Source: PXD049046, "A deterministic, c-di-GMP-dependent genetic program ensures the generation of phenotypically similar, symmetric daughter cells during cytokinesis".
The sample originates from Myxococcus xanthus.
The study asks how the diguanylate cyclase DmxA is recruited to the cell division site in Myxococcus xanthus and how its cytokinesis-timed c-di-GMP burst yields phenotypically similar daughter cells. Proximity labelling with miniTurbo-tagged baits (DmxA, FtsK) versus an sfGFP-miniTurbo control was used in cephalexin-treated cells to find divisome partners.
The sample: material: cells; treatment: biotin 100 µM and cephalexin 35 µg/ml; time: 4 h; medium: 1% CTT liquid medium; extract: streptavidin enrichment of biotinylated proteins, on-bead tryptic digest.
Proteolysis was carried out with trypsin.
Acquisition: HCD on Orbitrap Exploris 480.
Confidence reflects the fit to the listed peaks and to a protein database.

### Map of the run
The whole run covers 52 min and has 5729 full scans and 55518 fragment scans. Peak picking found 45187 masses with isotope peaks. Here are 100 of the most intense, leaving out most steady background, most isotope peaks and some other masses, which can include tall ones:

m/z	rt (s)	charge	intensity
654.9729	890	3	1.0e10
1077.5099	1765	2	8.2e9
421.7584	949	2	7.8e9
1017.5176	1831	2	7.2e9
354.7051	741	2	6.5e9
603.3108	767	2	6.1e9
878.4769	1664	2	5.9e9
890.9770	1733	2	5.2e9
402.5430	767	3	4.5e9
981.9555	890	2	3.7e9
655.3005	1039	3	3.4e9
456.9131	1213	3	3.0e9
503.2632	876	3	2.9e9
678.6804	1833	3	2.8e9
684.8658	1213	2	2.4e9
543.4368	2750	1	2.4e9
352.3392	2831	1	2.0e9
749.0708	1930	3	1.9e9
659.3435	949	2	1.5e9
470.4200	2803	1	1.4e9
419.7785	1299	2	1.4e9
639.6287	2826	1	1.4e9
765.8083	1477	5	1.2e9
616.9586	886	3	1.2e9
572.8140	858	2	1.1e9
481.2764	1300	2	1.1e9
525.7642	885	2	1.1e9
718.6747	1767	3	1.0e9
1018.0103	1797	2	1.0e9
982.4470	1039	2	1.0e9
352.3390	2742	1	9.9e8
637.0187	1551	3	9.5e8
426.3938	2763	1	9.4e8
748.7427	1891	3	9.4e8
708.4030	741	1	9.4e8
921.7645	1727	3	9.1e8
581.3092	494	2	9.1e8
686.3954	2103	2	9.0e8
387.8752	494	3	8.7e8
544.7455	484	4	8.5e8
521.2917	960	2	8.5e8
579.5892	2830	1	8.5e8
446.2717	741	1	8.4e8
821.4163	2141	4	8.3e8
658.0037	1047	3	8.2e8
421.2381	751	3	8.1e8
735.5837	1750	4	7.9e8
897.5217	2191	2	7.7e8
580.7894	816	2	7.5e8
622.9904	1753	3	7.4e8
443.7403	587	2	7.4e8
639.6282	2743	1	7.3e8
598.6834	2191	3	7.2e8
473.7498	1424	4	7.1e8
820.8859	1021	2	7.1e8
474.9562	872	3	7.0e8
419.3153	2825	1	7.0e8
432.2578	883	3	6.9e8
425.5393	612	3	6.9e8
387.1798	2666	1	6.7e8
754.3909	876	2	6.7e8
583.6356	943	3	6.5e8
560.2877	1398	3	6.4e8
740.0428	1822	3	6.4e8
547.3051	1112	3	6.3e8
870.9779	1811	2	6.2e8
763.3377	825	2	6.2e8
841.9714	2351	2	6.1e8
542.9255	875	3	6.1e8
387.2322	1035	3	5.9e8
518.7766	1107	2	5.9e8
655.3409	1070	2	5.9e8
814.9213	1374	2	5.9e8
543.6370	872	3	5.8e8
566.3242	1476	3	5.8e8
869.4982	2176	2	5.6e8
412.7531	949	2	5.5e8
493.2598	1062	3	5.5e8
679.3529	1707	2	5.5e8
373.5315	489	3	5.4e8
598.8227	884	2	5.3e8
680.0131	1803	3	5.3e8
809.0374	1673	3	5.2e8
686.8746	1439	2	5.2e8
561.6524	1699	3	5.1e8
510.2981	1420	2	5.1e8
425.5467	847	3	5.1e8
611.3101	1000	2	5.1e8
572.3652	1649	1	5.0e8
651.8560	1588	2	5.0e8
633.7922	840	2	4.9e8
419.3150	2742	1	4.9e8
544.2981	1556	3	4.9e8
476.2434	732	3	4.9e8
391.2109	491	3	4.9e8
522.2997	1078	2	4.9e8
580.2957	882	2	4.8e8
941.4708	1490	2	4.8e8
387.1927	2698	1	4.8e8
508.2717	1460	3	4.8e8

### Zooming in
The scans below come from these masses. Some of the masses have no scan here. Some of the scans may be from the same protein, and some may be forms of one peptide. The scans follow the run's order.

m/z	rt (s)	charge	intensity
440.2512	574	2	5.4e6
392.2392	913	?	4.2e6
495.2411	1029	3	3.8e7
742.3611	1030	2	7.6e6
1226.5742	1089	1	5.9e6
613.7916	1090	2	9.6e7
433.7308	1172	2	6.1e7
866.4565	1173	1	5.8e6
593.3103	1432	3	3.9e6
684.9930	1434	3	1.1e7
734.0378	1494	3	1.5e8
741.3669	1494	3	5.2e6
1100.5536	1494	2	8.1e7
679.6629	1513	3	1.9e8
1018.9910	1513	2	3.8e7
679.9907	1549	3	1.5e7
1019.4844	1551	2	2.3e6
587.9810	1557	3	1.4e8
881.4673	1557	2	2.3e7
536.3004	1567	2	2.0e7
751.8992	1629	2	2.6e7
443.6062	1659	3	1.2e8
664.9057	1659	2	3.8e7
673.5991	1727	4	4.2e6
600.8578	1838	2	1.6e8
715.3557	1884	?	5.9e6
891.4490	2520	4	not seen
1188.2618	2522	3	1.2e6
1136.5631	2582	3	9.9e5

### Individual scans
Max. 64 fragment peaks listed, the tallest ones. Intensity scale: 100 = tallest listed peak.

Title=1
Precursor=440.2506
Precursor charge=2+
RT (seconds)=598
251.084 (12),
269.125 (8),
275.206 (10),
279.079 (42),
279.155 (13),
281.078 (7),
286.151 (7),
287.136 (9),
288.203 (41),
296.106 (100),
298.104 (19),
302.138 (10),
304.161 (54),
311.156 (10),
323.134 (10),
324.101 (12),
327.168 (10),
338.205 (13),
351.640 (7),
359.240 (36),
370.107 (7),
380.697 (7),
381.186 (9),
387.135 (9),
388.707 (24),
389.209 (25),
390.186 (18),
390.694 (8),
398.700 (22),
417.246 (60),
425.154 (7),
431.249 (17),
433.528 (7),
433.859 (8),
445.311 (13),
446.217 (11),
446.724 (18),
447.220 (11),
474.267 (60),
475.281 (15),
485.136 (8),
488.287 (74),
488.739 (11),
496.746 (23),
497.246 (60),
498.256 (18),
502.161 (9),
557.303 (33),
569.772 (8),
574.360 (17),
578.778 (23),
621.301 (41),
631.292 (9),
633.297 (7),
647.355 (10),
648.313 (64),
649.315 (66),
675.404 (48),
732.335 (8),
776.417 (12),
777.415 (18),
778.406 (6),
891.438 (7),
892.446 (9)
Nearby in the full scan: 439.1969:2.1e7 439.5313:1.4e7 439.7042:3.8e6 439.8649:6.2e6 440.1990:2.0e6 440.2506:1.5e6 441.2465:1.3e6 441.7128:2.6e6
Rank 1: GFTEAVKK (90%)
Ion assignments:
- y2, 275.206
- y4, 445.311
- y5, 574.360
- y6, 675.404
- y6^2, 338.205
- precursor-H2O^2, 431.249

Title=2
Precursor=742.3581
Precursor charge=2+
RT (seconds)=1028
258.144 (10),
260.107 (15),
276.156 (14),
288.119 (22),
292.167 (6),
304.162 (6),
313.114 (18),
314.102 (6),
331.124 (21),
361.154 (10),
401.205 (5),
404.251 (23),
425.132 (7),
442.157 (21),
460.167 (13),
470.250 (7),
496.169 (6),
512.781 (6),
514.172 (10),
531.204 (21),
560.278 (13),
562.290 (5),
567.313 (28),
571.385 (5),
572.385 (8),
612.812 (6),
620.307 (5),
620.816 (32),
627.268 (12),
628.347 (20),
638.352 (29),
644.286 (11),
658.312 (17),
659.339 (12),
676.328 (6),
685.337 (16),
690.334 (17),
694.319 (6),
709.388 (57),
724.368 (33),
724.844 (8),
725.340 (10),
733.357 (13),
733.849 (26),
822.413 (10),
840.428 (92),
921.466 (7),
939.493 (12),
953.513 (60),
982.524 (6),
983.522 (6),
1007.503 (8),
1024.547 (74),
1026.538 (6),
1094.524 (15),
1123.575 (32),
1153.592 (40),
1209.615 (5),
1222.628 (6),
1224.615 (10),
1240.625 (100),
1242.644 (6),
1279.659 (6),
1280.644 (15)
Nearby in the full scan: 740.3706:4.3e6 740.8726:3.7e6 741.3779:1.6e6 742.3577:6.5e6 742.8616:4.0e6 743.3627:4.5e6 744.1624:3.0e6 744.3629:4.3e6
Rank 1: NESEALMAAYKEK (99%)
Ion assignments:
- y2, 276.156
- y3, 404.251
- y4, 567.313
- y5, 638.352
- y6, 709.388
- y7, 840.428
- y8, 953.513
- y9, 1024.547
- y9^2, 512.781
- y10, 1153.592
- y11, 1240.625
- y11^2, 620.816
- y12^2, 685.337
- b3, 331.124
- b4, 460.167
- b5, 531.204
- b6, 644.286
- y2-H2O, 258.144
- y7-H2O, 822.413
- y12-H2O^2, 676.328
- b3-H2O, 313.114
- b3-NH3, 314.102
- b4-H2O, 442.157
- b5-NH3, 514.172
- b6-NH3, 627.268
- precursor-H2O^2, 733.357
- precursor-NH3^2, 733.849
- int(SEA), 288.119
- int(YK), 292.167
- int(SEAL), 401.205
Probable second peptide in the scan: MQTPSPALPAADER, 2+, precursor 742.36. Ions: b2 260.107, y2 304.162, b3 361.154, y6 658.312, y9 939.493, y11 1123.575, y12 1224.615

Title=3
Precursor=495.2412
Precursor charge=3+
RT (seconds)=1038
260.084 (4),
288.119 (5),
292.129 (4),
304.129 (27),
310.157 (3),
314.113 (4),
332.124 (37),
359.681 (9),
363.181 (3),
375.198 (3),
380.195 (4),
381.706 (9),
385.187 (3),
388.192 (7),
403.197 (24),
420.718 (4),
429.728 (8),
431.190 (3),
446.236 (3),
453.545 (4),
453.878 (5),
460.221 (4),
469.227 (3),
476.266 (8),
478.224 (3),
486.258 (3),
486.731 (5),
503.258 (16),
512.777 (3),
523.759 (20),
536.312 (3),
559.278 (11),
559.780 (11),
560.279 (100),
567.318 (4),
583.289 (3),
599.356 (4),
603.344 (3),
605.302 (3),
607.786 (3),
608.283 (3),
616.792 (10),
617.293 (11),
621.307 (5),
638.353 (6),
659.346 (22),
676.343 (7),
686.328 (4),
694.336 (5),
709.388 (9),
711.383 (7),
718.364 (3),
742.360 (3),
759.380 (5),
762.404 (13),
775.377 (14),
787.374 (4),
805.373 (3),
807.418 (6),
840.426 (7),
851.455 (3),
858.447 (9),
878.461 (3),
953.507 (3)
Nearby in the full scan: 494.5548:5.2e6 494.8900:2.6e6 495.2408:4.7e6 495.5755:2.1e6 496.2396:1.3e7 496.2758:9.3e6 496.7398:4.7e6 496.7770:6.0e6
The same neutral mass as scan 2, at another charge and at about the same time. The peaks in common include that scan's y4, y5, y6, y7, y8 and y9^2.
Rank 1: NESEALMAAYKEK (90%)
Ion assignments:
- y4, 567.318
- y5, 638.353
- y6, 709.388
- y7, 840.426
- y7^2, 420.718
- y8, 953.507
- y9^2, 512.777
- y12-H2O^2, 676.343
- precursor^2, 742.360

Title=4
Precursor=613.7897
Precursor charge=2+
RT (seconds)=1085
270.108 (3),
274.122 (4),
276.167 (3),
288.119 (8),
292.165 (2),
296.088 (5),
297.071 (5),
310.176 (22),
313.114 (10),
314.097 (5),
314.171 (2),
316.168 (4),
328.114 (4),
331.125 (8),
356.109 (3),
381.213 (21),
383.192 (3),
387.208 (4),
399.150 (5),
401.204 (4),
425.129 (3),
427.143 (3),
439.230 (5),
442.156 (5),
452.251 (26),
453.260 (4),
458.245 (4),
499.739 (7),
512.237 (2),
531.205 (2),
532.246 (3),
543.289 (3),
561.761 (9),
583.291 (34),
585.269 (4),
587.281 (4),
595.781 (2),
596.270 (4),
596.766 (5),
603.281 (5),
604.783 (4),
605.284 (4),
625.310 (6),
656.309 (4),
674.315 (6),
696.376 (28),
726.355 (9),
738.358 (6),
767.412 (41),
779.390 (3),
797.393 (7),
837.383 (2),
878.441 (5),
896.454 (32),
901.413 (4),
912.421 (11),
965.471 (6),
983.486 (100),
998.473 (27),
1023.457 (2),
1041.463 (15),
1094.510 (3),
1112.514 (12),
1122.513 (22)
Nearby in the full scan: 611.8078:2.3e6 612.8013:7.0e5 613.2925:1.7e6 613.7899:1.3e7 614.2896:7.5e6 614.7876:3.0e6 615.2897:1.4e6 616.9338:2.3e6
Against scan 2, the neutral mass is about 257.14 Da lighter. Shared peaks include that scan's b3 and b5. Shifted by that mass: that scan's y4 to 310.176 (y2 here), y5 to 381.213 (y3 here), y6 to 452.251 (y4 here), y7 to 583.291 (y5 here), y8 to 696.376 (y6 here).
Rank 1: NESEALMAAYK (99%)
Ion assignments:
- y2, 310.176
- y3, 381.213
- y4, 452.251
- y5, 583.291
- y6, 696.376
- y7, 767.412
- y8, 896.454
- y9, 983.486
- b3, 331.125
- b5, 531.205
- y2-H2O, 292.165
- y8-H2O, 878.441
- y9-H2O, 965.471
- y10-H2O, 1094.510
- b3-H2O, 313.114
- b3-NH3, 314.097
- b4-H2O, 442.156
- precursor-H2O^2, 604.783
- int(SEA-H2O), 270.108
- int(MAA), 274.122
- int(SEA), 288.119
- int(ALM), 316.168
- int(ALMA), 387.208
- int(SEAL), 401.204
- precursor-H2O^2 iso1, 605.284
Probable second peptide in the scan: LAEDATWYTR, 2+, precursor 613.30. Ions: y2 276.167, b3 314.171, y3 439.230, y4 625.310, y5 726.355, y6 797.393, y7 912.421, y8 1041.463

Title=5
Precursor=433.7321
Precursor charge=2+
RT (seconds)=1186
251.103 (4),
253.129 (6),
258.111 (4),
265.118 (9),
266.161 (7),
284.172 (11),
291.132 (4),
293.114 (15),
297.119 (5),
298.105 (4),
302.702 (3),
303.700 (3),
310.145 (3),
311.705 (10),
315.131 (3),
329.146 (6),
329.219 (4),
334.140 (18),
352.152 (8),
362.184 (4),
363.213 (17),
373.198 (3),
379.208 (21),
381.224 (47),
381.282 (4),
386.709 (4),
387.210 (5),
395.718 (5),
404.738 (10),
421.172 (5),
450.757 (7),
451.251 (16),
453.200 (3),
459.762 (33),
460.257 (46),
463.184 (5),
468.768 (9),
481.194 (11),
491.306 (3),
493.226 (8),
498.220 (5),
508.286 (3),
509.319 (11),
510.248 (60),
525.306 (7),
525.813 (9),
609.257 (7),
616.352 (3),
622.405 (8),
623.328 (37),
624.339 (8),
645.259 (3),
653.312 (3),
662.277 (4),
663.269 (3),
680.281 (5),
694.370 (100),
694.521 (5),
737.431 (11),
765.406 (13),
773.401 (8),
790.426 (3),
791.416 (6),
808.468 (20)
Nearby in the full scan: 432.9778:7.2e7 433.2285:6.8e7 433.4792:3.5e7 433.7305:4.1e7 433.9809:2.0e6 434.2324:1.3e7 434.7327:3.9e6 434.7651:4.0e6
Rank 1: TAAIMGFR (99%)
Ion assignments:
- y3, 379.208
- y4, 510.248
- y5, 623.328
- y6, 694.370
- y7, 765.406
- y3-NH3, 362.184
- y4-NH3, 493.226
Probable second peptide in the scan: TSYEQAIQADLKPHK, 4+, precursor 432.98. Ions: y2 284.172, b3 352.152, y3 381.224, b4 481.194, y4 509.319, y5 622.405, b6 680.281, y6 737.431, y7 808.468

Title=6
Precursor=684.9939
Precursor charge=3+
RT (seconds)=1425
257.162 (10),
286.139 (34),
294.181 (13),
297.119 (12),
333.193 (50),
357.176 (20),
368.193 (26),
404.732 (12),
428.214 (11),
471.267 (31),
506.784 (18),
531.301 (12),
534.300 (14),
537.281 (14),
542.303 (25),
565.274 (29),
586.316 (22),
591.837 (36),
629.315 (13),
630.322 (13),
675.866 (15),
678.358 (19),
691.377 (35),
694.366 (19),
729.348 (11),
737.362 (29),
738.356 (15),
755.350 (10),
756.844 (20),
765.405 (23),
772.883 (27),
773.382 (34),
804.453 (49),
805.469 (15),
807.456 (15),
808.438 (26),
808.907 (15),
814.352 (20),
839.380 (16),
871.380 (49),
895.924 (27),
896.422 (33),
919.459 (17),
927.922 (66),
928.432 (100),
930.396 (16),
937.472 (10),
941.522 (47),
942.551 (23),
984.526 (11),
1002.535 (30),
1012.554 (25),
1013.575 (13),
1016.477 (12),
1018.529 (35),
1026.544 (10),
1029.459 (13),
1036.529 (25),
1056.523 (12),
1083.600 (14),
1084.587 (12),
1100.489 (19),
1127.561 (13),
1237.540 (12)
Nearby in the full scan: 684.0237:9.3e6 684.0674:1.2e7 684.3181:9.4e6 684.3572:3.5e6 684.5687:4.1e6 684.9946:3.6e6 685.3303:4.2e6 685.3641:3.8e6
Rank 1: VVINDGAFHAVDSSEM[Oxidation]AFK (99%)
Ion assignments:
- y2, 294.181
- y8, 930.396
- y9, 1029.459
- y10, 1100.489
- y11, 1237.540
- y14^2, 756.844
- y15^2, 814.352
- y16^2, 871.380
- y17^2, 927.922
- y16-CH4SO^2, 839.380
- y17-CH4SO^2, 895.924
- y17-CH4SO^2 iso1, 896.422
Probable second peptide in the scan: ADVAAHITGTVWK, 2+, precursor 684.87. Ions: b3 286.139, y2 333.193, b4 357.176, b5 428.214, b6 565.274, b7 678.358, y6 691.377, b10 937.472, y8 941.522, y9 1012.554, y10 1083.600

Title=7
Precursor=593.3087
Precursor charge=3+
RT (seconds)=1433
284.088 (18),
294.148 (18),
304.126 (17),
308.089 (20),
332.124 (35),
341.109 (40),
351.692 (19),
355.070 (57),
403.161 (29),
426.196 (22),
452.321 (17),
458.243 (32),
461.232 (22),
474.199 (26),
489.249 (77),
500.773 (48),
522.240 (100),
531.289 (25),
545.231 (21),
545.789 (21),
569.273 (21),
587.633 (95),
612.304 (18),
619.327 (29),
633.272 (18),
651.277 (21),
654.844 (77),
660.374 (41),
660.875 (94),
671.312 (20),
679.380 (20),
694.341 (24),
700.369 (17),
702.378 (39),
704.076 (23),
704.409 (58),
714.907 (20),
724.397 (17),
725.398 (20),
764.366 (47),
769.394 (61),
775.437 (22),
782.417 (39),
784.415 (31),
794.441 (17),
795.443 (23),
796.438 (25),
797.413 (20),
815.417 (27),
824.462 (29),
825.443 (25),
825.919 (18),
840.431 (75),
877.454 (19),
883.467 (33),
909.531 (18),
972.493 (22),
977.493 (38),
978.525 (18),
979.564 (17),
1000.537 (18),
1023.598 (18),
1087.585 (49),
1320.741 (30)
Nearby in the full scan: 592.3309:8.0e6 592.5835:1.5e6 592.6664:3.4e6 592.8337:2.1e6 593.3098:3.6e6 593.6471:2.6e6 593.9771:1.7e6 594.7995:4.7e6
Rank 1: EGYAAAKPIILEPMM[Oxidation]K (75%); or EGYAAAKPIILEPM[Oxidation]MK (15%)
The peaks do not settle the modification site.
Ion assignments for the first candidate:
- y2, 294.148
- y4, 522.240
- y5, 651.277
- y6, 764.366
- y7, 877.454
- y9, 1087.585
- y12^2, 679.380
- y13^2, 714.907
- y14^2, 796.438
- y14^3, 531.289
- y4-CH4SO, 458.243
- y5-H2O, 633.272
- y6-CH4SO, 700.369
- b3-H2O, 332.124
- b4-H2O, 403.161
- b5-H2O, 474.199
- b6-H2O, 545.231
- b9-H2O, 883.467
- precursor-NH3^3, 587.633
- int(KPII), 452.321

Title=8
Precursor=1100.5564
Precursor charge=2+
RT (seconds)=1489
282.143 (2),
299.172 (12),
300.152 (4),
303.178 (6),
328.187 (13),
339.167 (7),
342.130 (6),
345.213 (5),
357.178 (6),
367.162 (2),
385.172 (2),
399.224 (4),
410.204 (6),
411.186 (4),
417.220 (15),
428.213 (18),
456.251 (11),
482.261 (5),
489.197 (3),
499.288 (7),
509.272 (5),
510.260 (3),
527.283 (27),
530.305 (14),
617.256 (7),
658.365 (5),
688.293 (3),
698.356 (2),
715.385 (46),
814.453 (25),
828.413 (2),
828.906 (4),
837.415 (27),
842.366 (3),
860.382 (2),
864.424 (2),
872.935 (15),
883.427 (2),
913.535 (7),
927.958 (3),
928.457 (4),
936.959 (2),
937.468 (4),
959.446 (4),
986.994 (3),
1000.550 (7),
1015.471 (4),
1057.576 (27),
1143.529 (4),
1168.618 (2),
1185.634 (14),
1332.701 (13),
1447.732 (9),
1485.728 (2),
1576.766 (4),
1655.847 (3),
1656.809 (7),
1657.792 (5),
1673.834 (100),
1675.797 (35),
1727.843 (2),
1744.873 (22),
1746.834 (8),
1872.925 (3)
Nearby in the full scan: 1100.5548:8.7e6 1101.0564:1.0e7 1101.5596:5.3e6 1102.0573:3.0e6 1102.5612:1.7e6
Rank 1: VEVQAPEDFQGSVVGQLNQR (99%)
Ion assignments:
- y2, 303.178
- y3, 417.220
- y4, 530.305
- y5, 658.365
- y6, 715.385
- y7, 814.453
- y9, 1000.550
- y10, 1057.576
- y11, 1185.634
- y12, 1332.701
- y13, 1447.732
- y14, 1576.766
- y15, 1673.834
- y15^2, 837.415
- y16, 1744.873
- y16^2, 872.935
- y17, 1872.925
- y17^2, 936.959
- b3, 328.187
- b4, 456.251
- b5, 527.283
- b9, 1015.471
- b10, 1143.529
- b14, 1485.728
- y6-NH3, 698.356
- y11-NH3, 1168.618
- y15-NH3, 1656.809
- y15-H2O^2, 828.413
- y15-NH3^2, 828.906
- y16-NH3, 1727.843
- y16-NH3^2, 864.424
- y17-H2O^2, 927.958
- y17-NH3^2, 928.457
- b5-H2O, 509.272
- b5-NH3, 510.260
- a5, 499.288
- int(VQA), 299.172
- int(EVQ-H2O), 339.167
- int(PED), 342.130
- int(EVQ), 357.178
- int(EVQA), 428.213
- int(PEDF), 489.197
- int(PEDFQ), 617.256
- y17^2 iso1, 937.468

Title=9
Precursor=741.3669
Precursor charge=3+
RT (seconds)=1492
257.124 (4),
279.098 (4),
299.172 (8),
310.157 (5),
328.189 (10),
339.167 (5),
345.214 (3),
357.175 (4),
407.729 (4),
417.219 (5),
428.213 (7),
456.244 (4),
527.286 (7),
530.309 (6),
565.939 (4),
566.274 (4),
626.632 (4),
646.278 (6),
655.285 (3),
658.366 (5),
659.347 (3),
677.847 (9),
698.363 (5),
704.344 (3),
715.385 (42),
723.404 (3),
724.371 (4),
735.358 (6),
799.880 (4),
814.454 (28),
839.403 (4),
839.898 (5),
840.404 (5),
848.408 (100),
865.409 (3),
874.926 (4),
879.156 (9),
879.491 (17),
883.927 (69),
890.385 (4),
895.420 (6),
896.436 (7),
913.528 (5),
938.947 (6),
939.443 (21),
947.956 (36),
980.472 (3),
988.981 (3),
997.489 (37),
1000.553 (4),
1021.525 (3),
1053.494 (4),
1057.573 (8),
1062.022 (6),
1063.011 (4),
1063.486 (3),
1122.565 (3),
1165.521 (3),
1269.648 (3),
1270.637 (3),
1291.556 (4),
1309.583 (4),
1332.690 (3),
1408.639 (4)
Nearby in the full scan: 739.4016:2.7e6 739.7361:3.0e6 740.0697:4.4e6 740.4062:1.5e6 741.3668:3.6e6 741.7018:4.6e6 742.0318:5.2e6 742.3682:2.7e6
Relative to scan 8, this peptide measures about 21.98 Da heavier. Shared peaks include that scan's y3, y4, y5, y6, y7, y9, y10 and y12. Shifted by that mass, divided by the ion's charge: that scan's b10 to 1165.521, y15^2 to 848.408, y16^2 to 883.927, y17^2 to 947.956.
Rank 1: VEVQAPEDFQGSVVGQLNQR with a sodium ion in place of a proton (+21.982 Da) (unlocalised) (90%)
Ion assignments:
- y3, 417.219
- y4, 530.309
- y5, 658.366
- y6, 715.385
- y7, 814.454
- y7^2, 407.729
- y8, 913.528
- y9, 1000.553
- y10, 1057.573
- y12, 1332.690
- y13^2, 735.358
- y14^2, 799.880
- y15^2, 848.408
- y16^2, 883.927
- y17^2, 947.956
- y18^2, 997.489
- y19^2, 1062.022
- b3, 328.189
- b4, 456.244
- b5, 527.286
- b8, 890.385
- b10, 1165.521
- b12, 1309.583
- b13, 1408.639
- y6-NH3, 698.363
- y15-H2O^2, 839.403
- y15-NH3^2, 839.898
- y16-H2O^2, 874.926
- y17-H2O^2, 938.947
- y17-NH3^2, 939.443
- y18-NH3^2, 988.981
- y19-NH3^2, 1053.494
- b12-H2O, 1291.556
- int(VQA), 299.172
- int(EVQ-H2O), 339.167
- int(EVQ), 357.175
- int(EVQA), 428.213
- y15-NH3^2 iso1, 840.404

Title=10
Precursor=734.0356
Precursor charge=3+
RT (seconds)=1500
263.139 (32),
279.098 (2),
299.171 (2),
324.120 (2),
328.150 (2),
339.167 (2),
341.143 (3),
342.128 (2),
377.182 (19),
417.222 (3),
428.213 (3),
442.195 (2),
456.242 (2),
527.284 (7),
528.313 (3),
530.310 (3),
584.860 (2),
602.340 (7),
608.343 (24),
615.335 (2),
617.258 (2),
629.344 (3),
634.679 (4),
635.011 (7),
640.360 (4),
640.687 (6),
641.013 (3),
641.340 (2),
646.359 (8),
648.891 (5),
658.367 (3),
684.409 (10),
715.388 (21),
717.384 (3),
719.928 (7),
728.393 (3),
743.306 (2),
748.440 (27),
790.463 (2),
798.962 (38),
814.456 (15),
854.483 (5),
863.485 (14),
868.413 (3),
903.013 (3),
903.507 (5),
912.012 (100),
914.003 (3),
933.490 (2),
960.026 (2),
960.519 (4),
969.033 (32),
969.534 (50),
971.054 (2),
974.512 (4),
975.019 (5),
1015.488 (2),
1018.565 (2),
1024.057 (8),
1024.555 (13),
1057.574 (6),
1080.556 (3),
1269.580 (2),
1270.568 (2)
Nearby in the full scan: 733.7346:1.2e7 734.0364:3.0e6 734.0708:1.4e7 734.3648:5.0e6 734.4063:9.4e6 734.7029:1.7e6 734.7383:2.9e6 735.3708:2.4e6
The same neutral mass as scan 8, in a different charge state and at about the same time. Shared peaks include that scan's b5, b9, y3, y4, y5, y6, y7 and y10.
Rank 1: VEVQAPEDFQGSVVGQLNQR (90%)
Ion assignments:
- y3, 417.222
- y4, 530.310
- y5, 658.367
- y6, 715.388
- y7, 814.456
- y10, 1057.574
- b4, 456.242
- b5, 527.284
- b8, 868.413
- b9, 1015.488
- y5-NH3, 641.340
- b12-H2O, 1269.580
- b12-NH3, 1270.568

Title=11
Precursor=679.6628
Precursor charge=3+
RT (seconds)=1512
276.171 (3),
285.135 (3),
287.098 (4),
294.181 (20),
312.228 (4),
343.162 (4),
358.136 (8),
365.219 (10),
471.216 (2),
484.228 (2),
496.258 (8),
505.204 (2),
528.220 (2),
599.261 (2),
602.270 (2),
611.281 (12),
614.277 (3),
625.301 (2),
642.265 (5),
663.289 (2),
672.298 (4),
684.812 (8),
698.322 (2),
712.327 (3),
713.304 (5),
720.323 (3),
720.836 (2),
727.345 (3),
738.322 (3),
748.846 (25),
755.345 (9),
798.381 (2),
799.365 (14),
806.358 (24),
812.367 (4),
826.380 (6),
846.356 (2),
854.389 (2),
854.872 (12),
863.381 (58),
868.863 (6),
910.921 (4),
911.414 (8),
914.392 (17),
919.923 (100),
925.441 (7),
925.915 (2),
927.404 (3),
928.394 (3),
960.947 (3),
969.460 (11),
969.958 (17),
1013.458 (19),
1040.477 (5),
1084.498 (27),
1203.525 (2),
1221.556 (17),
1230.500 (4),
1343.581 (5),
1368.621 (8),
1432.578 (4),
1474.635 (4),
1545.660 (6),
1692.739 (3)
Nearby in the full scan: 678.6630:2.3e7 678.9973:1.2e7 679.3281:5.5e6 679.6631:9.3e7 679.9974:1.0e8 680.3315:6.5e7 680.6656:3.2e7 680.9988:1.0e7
Relative to scan 6, the neutral mass is about 15.99 Da lighter. Shared peaks include scan 6's y2. Shifted by that mass, divided by the ion's charge: scan 6's y8 to 914.392, y9 to 1013.458, y10 to 1084.498, y11 to 1221.556, y14^2 to 748.846.
Rank 1: VVINDGAFHAVDSSEMAFK (99%)
Ion assignments:
- y2, 294.181
- y3, 365.219
- y4, 496.258
- y5, 625.301
- y6, 712.327
- y7, 799.365
- y8, 914.392
- y9, 1013.458
- y10, 1084.498
- y11, 1221.556
- y11^2, 611.281
- y12, 1368.621
- y12^2, 684.812
- y14^2, 748.846
- y15^2, 806.358
- y16^2, 863.381
- y17^2, 919.923
- y18^2, 969.460
- b3, 312.228
- y2-H2O, 276.171
- y11-H2O^2, 602.270
- y16-NH3^2, 854.872
- y17-H2O^2, 910.921
- y17-NH3^2, 911.414
- y18-NH3^2, 960.947
- int(FH), 285.135
- int(NDG), 287.098
- int(IND), 343.162
- int(NDGA), 358.136
- y18^2 iso1, 969.958

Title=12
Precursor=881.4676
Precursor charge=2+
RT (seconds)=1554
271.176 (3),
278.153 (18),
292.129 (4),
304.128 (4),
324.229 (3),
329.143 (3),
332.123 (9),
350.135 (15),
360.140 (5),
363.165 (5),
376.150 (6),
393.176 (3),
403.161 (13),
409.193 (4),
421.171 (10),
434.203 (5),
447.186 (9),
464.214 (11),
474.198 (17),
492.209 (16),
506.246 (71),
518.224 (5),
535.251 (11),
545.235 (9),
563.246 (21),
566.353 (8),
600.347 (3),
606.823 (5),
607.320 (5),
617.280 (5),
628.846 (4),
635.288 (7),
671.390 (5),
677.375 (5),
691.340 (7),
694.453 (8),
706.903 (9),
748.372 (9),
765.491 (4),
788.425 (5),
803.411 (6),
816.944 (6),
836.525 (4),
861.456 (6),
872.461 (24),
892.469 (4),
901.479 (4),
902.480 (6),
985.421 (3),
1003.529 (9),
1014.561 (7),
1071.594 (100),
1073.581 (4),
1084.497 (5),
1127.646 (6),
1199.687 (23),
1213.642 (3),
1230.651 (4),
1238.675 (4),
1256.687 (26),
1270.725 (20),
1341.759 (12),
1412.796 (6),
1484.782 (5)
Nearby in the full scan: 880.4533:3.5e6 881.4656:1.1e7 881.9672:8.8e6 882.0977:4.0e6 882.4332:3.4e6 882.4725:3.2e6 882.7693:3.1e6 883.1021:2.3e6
Rank 1: EGYAAAKPIILEPMMK (99%)
Ion assignments:
- y2, 278.153
- y3, 409.193
- y4, 506.246
- y5, 635.288
- y6, 748.372
- y7, 861.456
- y9, 1071.594
- y10, 1199.687
- y10^2, 600.347
- y11, 1270.725
- y12, 1341.759
- y12^2, 671.390
- y13, 1412.796
- y13^2, 706.903
- y15^2, 816.944
- b3, 350.135
- b4, 421.171
- b5, 492.209
- b6, 563.246
- b7, 691.340
- b9, 901.479
- b10, 1014.561
- b11, 1127.646
- b12, 1256.687
- b12^2, 628.846
- b13^2, 677.375
- b14, 1484.782
- y5-H2O, 617.280
- b3-H2O, 332.123
- b4-H2O, 403.161
- b5-H2O, 474.198
- b6-H2O, 545.235
- b12-H2O, 1238.675
- a4, 393.176
- a5, 464.214
- a6, 535.251
- precursor-H2O^2, 872.461
- int(AAK), 271.176
- int(GYA), 292.129
- int(PII), 324.229
- int(PMM), 360.140
- int(GYAA), 363.165
- int(PIILE), 566.353
Probable second peptide in the scan: MPGHYGVDQVTTQNLTVVDVDVEK, 3+, precursor 882.10. Ions: y7 803.411, y8 902.480, b9 985.421, y9 1003.529, y11 1230.651

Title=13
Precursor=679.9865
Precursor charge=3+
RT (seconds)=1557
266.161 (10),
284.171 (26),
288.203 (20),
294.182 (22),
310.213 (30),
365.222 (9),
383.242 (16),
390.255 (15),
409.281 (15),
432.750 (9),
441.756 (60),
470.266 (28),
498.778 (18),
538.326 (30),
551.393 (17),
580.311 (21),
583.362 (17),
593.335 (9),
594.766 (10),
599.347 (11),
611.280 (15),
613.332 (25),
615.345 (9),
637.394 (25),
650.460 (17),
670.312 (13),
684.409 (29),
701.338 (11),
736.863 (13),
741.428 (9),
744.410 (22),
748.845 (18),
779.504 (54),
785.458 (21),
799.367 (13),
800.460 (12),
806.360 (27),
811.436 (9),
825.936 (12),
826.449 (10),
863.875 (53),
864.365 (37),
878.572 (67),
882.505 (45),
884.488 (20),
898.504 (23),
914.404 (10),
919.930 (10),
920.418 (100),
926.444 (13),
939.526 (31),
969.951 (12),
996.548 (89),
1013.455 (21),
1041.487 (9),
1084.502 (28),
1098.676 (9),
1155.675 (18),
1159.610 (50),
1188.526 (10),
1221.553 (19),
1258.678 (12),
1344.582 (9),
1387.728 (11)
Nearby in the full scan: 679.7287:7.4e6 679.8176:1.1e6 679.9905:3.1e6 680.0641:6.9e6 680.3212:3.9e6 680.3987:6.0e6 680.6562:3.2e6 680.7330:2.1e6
Relative to scan 11, this peptide measures about 0.97 Da heavier. The peaks in common include scan 11's y7, y8, y9, y10, y11, y11^2, y14^2 and y15^2. Moved by the same mass, divided by the ion's charge: that scan's y16^2 to 863.875, y17^2 to 920.418, y18^2 to 969.951.
Rank 1: VVIN[Deamidated]DGAFHAVDSSEMAFK (90%)
Ion assignments:
- y2, 294.182
- y3, 365.222
- y7, 799.367
- y8, 914.404
- y9, 1013.455
- y10, 1084.502
- y11, 1221.553
- y11^2, 611.280
- y14^2, 748.845
- y15^2, 806.360
- y16^2, 863.875
- y17^2, 920.418
- y18^2, 969.951

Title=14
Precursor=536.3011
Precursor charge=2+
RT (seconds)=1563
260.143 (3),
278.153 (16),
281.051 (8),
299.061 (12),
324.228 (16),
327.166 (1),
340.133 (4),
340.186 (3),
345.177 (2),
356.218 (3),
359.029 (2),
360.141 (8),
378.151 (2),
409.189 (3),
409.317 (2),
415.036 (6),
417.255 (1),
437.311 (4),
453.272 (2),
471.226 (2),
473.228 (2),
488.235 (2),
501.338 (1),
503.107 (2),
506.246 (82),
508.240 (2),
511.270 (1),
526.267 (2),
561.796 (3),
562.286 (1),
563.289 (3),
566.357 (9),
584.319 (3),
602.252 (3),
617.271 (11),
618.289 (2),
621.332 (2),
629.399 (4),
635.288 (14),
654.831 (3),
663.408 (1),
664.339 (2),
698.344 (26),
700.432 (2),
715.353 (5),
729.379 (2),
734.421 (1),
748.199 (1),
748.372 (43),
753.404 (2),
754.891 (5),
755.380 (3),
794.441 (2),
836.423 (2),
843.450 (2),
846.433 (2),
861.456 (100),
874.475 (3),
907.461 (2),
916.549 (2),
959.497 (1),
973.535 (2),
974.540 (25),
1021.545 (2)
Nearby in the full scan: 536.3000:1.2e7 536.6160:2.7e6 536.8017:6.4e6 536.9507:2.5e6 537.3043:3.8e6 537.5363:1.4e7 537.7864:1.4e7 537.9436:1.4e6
Against scan 12, the neutral mass is about 690.33 Da lighter. Shared peaks include scan 12's y2, y3, y4, y5, y6 and y7. Moved by the same mass: scan 12's b10 to 324.228 (b3 here), b11 to 437.311 (b4 here), b12 to 566.357 (b5 here), b14 to 794.441 (b7 here).
Rank 1: PIILEPMMK (99%)
Ion assignments:
- y2, 278.153
- y3, 409.189
- y4, 506.246
- y5, 635.288
- y6, 748.372
- y7, 861.456
- y8, 974.540
- b3, 324.228
- b4, 437.311
- b5, 566.357
- b6, 663.408
- b7, 794.441
- y2-H2O, 260.143
- y4-H2O, 488.235
- y7-H2O, 843.450
- a4, 409.317
- int(LEP), 340.186
- int(ILE), 356.218
- int(PMM), 360.141
- int(ILEP), 453.272
- int(LEPM), 471.226

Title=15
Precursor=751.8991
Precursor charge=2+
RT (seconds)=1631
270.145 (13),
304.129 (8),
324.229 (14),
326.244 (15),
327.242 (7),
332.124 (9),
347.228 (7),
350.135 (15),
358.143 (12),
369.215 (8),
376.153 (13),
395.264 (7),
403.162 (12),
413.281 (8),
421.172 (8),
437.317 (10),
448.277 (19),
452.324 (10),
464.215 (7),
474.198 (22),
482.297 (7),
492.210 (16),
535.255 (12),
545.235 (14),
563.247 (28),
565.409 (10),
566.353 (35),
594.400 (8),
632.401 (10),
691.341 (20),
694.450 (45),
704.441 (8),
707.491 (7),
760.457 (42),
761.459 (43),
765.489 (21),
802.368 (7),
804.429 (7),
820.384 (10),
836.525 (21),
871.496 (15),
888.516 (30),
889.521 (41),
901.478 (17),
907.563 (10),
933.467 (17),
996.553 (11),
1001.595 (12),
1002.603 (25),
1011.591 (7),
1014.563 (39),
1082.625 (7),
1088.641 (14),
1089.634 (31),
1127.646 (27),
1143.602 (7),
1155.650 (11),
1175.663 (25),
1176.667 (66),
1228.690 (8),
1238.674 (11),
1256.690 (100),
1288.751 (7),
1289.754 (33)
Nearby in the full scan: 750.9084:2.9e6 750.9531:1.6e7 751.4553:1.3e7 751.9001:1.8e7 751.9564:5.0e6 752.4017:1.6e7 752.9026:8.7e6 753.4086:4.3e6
Compared with scan 12, the neutral mass is about 259.14 Da lighter. Recurring here: that scan's b4, b5, b6, b7, b9, b10, b11 and b12. Moved by the same mass: scan 12's y5 to 376.153 (y3 here), y11 to 1011.591 (y9 here), y12 to 1082.625 (y10 here).
Rank 1: EGYAAAKPIILEPM (99%)
Ion assignments:
- y3, 376.153
- y9, 1011.591
- y10, 1082.625
- b3, 350.135
- b4, 421.172
- b5, 492.210
- b6, 563.247
- b7, 691.341
- b9, 901.478
- b10, 1014.563
- b11, 1127.646
- b12, 1256.690
- y3-H2O, 358.143
- b3-H2O, 332.124
- b4-H2O, 403.162
- b5-H2O, 474.198
- b6-H2O, 545.235
- b10-H2O, 996.553
- b12-H2O, 1238.674
- a5, 464.215
- a6, 535.255
- a12, 1228.690
- int(PII), 324.229
- int(KPII), 452.324
- int(PIILE), 566.353

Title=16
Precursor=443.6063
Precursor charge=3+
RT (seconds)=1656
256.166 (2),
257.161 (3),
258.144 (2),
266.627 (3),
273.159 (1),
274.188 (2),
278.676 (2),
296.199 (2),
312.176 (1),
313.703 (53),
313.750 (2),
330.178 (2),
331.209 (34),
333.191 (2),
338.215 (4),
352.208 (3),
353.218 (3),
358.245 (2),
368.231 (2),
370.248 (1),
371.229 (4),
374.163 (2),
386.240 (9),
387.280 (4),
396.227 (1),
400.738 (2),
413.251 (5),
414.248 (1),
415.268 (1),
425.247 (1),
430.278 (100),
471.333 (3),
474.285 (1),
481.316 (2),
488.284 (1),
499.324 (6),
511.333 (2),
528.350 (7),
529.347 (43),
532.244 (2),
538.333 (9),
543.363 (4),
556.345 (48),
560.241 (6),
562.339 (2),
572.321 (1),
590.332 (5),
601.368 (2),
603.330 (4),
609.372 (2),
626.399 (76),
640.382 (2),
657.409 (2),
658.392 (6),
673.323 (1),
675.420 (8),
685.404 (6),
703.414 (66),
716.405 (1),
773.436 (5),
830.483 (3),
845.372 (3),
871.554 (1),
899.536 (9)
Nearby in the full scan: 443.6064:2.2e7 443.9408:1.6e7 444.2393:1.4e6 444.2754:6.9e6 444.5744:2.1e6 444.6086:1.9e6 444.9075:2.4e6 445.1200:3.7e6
Rank 1: KGSLIGFPVVGVR (99%)
Ion assignments:
- y2, 274.188
- y3, 331.209
- y4, 430.278
- y5, 529.347
- y6, 626.399
- y6^2, 313.703
- y8, 830.483
- b3, 273.159
- b4, 386.240
- b5, 499.324
- b6, 556.345
- b6^2, 278.676
- b7, 703.414
- b7^2, 352.208
- b8^2, 400.738
- b9, 899.536
- y2-NH3, 257.161
- y4-NH3, 413.251
- y6-NH3, 609.372
- b4-H2O, 368.231
- b5-H2O, 481.316
- b6-H2O, 538.333
- b7-H2O, 685.404
- a4, 358.245
- a6, 528.350
- a7, 675.420
- int(VVG), 256.166
- int(GSL), 258.144
- int(PVV), 296.199
- int(PVVG), 353.218
- int(GSLI), 371.229

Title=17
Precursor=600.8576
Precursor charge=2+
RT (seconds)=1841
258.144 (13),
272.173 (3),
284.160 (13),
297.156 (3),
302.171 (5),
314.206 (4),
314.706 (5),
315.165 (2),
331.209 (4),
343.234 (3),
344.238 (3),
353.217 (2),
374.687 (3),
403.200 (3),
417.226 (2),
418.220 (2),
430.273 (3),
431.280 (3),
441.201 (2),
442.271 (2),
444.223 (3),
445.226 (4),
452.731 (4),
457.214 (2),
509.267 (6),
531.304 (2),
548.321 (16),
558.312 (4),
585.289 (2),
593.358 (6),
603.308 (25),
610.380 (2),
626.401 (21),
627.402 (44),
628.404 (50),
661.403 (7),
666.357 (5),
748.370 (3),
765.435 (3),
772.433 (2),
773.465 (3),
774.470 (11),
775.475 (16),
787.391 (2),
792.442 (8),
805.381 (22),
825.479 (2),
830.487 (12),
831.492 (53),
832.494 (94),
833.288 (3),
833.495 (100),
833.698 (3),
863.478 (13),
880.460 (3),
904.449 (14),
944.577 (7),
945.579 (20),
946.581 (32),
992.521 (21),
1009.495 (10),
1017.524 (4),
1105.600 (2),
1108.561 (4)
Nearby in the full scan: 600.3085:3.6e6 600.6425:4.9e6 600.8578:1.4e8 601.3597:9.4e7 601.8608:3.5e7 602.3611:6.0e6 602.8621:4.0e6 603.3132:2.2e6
Compared with scan 16, this peptide measures about 128.10 Da lighter. The peaks in common include that scan's y3, y4, y6 and y8. Shifted by that mass: that scan's b4 to 258.144 (b3 here).
Rank 1: GSLIGFPVVGVR (90%)
Ion assignments:
- y3, 331.209
- y4, 430.273
- y6, 626.401
- y7, 773.465
- y8, 830.487
- b3, 258.144
- b4-H2O, 353.217

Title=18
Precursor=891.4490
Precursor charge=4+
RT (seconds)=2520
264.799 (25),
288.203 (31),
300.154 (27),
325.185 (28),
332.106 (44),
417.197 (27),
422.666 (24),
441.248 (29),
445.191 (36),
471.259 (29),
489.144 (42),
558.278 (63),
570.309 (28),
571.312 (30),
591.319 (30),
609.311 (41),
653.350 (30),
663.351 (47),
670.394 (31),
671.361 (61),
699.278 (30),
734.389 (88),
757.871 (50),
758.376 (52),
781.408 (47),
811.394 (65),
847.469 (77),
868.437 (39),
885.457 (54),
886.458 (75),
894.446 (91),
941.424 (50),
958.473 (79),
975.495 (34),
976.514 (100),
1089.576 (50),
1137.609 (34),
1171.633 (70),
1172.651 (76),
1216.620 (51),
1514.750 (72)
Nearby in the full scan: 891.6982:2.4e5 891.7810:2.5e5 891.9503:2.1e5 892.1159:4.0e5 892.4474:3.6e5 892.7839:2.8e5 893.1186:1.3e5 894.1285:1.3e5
Rank 1: RGTILSTETAEGYVTAVAEVPLNTMFGYSTDLR (60%)
Ion assignments:
- y2, 288.203
- y5, 591.319
- y7, 811.394
- y8, 958.473
- y13, 1514.750
- y13^2, 757.871
- b12, 1216.620
- b19^2, 975.495
- y8-NH3, 941.424
- b9-H2O^2, 471.259
- b15-H2O^2, 781.408
- int(VAE), 300.154
- int(STDL), 417.197
- y13^2 iso1, 758.376

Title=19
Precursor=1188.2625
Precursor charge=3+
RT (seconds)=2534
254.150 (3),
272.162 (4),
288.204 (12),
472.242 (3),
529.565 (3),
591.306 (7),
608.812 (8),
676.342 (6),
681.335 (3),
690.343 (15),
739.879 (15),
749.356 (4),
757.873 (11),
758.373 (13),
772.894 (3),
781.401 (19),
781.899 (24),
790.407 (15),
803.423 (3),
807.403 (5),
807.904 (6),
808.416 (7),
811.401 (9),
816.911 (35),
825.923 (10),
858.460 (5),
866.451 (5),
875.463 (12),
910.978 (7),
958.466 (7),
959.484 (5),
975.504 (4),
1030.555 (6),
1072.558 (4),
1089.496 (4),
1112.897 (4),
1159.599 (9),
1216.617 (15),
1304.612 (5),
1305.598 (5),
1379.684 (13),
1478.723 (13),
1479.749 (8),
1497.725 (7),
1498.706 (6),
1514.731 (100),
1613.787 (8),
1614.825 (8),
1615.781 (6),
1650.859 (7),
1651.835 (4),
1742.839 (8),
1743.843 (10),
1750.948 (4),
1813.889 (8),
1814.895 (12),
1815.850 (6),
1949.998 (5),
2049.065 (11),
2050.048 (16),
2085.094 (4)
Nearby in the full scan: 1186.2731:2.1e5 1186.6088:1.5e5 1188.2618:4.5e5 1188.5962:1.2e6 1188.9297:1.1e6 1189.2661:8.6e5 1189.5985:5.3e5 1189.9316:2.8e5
Rank 1: RGTILSTETAEGYVTAVAEVPLNTMFGYSTDLR (99%)
Ion assignments:
- y2, 288.204
- y5, 591.306
- y7, 811.401
- y8, 958.466
- y9, 1089.496
- y11, 1304.612
- y13, 1514.731
- y13^2, 757.873
- y14, 1613.787
- y14^2, 807.403
- y15, 1742.839
- y16, 1813.889
- b8, 858.460
- b10, 1030.555
- b11, 1159.599
- b12, 1216.617
- b12^2, 608.812
- b13, 1379.684
- b13^2, 690.343
- b14, 1478.723
- b14^2, 739.879
- b15^2, 790.407
- b16, 1650.859
- b16^2, 825.923
- b17^2, 875.463
- b18^2, 910.978
- b19, 1949.998
- b19^2, 975.504
- b20, 2049.065
- y13-NH3, 1497.725
- y13-NH3^2, 749.356
- y30-H2O^2, 1615.781
- b13-H2O^2, 681.335
- b15-H2O^2, 781.401
- b15-NH3^2, 781.899
- b16-H2O^2, 816.911
- b17-H2O^2, 866.451
- int(GTI-H2O), 254.150
- int(GTI), 272.162
- y13^2 iso1, 758.373
- y14^2 iso1, 807.904
- y15 iso1, 1743.843
- y16 iso1, 1814.895

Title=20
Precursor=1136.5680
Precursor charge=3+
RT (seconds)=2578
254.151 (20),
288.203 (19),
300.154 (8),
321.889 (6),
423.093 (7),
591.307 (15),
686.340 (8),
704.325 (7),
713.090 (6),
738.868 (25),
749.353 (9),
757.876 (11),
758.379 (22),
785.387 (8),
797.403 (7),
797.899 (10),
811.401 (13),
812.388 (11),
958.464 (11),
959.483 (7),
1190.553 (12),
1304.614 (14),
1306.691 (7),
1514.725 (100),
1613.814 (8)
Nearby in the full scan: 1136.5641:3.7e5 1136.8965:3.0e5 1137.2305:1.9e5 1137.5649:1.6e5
Rank 1: GTILSTETAEGYVTAVAEVPLNTMFGYSTDLR isolated at M+1 (90%)
Ion assignments:
- y2, 288.203
- y5, 591.307
- y7, 811.401
- y8, 958.464
- y10, 1190.553
- y11, 1304.614
- y13, 1514.725
- y13^2, 757.876
- y14, 1613.814
- y13-NH3^2, 749.353
- b3-H2O, 254.151
- int(VAE), 300.154
- y13^2 iso1, 758.379

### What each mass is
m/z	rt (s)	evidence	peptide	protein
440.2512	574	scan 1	GFTEAVKK	fusA1
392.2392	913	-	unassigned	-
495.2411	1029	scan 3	NESEALMAAYKEK	fusA1
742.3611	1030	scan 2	NESEALMAAYKEK	fusA1
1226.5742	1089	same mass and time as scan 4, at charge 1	NESEALMAAYK	fusA1
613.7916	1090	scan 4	NESEALMAAYK	fusA1
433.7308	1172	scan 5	TAAIMGFR	fusA1
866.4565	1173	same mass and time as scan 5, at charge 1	TAAIMGFR	fusA1
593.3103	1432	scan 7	EGYAAAKPIILEPMM[Oxidation]K (site uncertain)	fusA1
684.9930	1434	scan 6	VVINDGAFHAVDSSEM[Oxidation]AFK	fusA1
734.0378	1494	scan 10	VEVQAPEDFQGSVVGQLNQR	fusA1
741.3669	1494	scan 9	VEVQAPEDFQGSVVGQLNQR and a sodium ion in place of a proton (+21.982 Da), position not fixed by the fragments	fusA1
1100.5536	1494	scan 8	VEVQAPEDFQGSVVGQLNQR	fusA1
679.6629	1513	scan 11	VVINDGAFHAVDSSEMAFK	fusA1
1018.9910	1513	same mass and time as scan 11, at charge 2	VVINDGAFHAVDSSEMAFK	fusA1
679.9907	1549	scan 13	VVIN[Deamidated]DGAFHAVDSSEMAFK	fusA1
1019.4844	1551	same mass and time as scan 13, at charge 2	VVIN[Deamidated]DGAFHAVDSSEMAFK	fusA1
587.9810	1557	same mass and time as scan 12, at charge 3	EGYAAAKPIILEPMMK	fusA1
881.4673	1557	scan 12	EGYAAAKPIILEPMMK	fusA1
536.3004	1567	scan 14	PIILEPMMK	fusA1
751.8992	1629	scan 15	EGYAAAKPIILEPM	fusA1
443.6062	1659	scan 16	KGSLIGFPVVGVR	fusA1
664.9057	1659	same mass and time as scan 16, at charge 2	KGSLIGFPVVGVR	fusA1
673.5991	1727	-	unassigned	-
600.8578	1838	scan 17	GSLIGFPVVGVR	fusA1
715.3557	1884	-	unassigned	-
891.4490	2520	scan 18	RGTILSTETAEGYVTAVAEVPLNTMFGYSTDLR (uncertain)	fusA1, if the peptide is right
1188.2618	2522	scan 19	RGTILSTETAEGYVTAVAEVPLNTMFGYSTDLR	fusA1
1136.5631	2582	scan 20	GTILSTETAEGYVTAVAEVPLNTMFGYSTDLR isolated at M+1	fusA1

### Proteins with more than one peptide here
- Scans 1, 2, 3, 4, 5, 6, 7, 8, 9, 10, 11, 12, 13, 14, 15, 16, 17, 19 and 20: 13 peptides of Elongation factor G 1 (fusA1, Q1D9P5). These scans cover residues 546-661 and 683-695 of its 704 residues. Scan 18 may belong here too.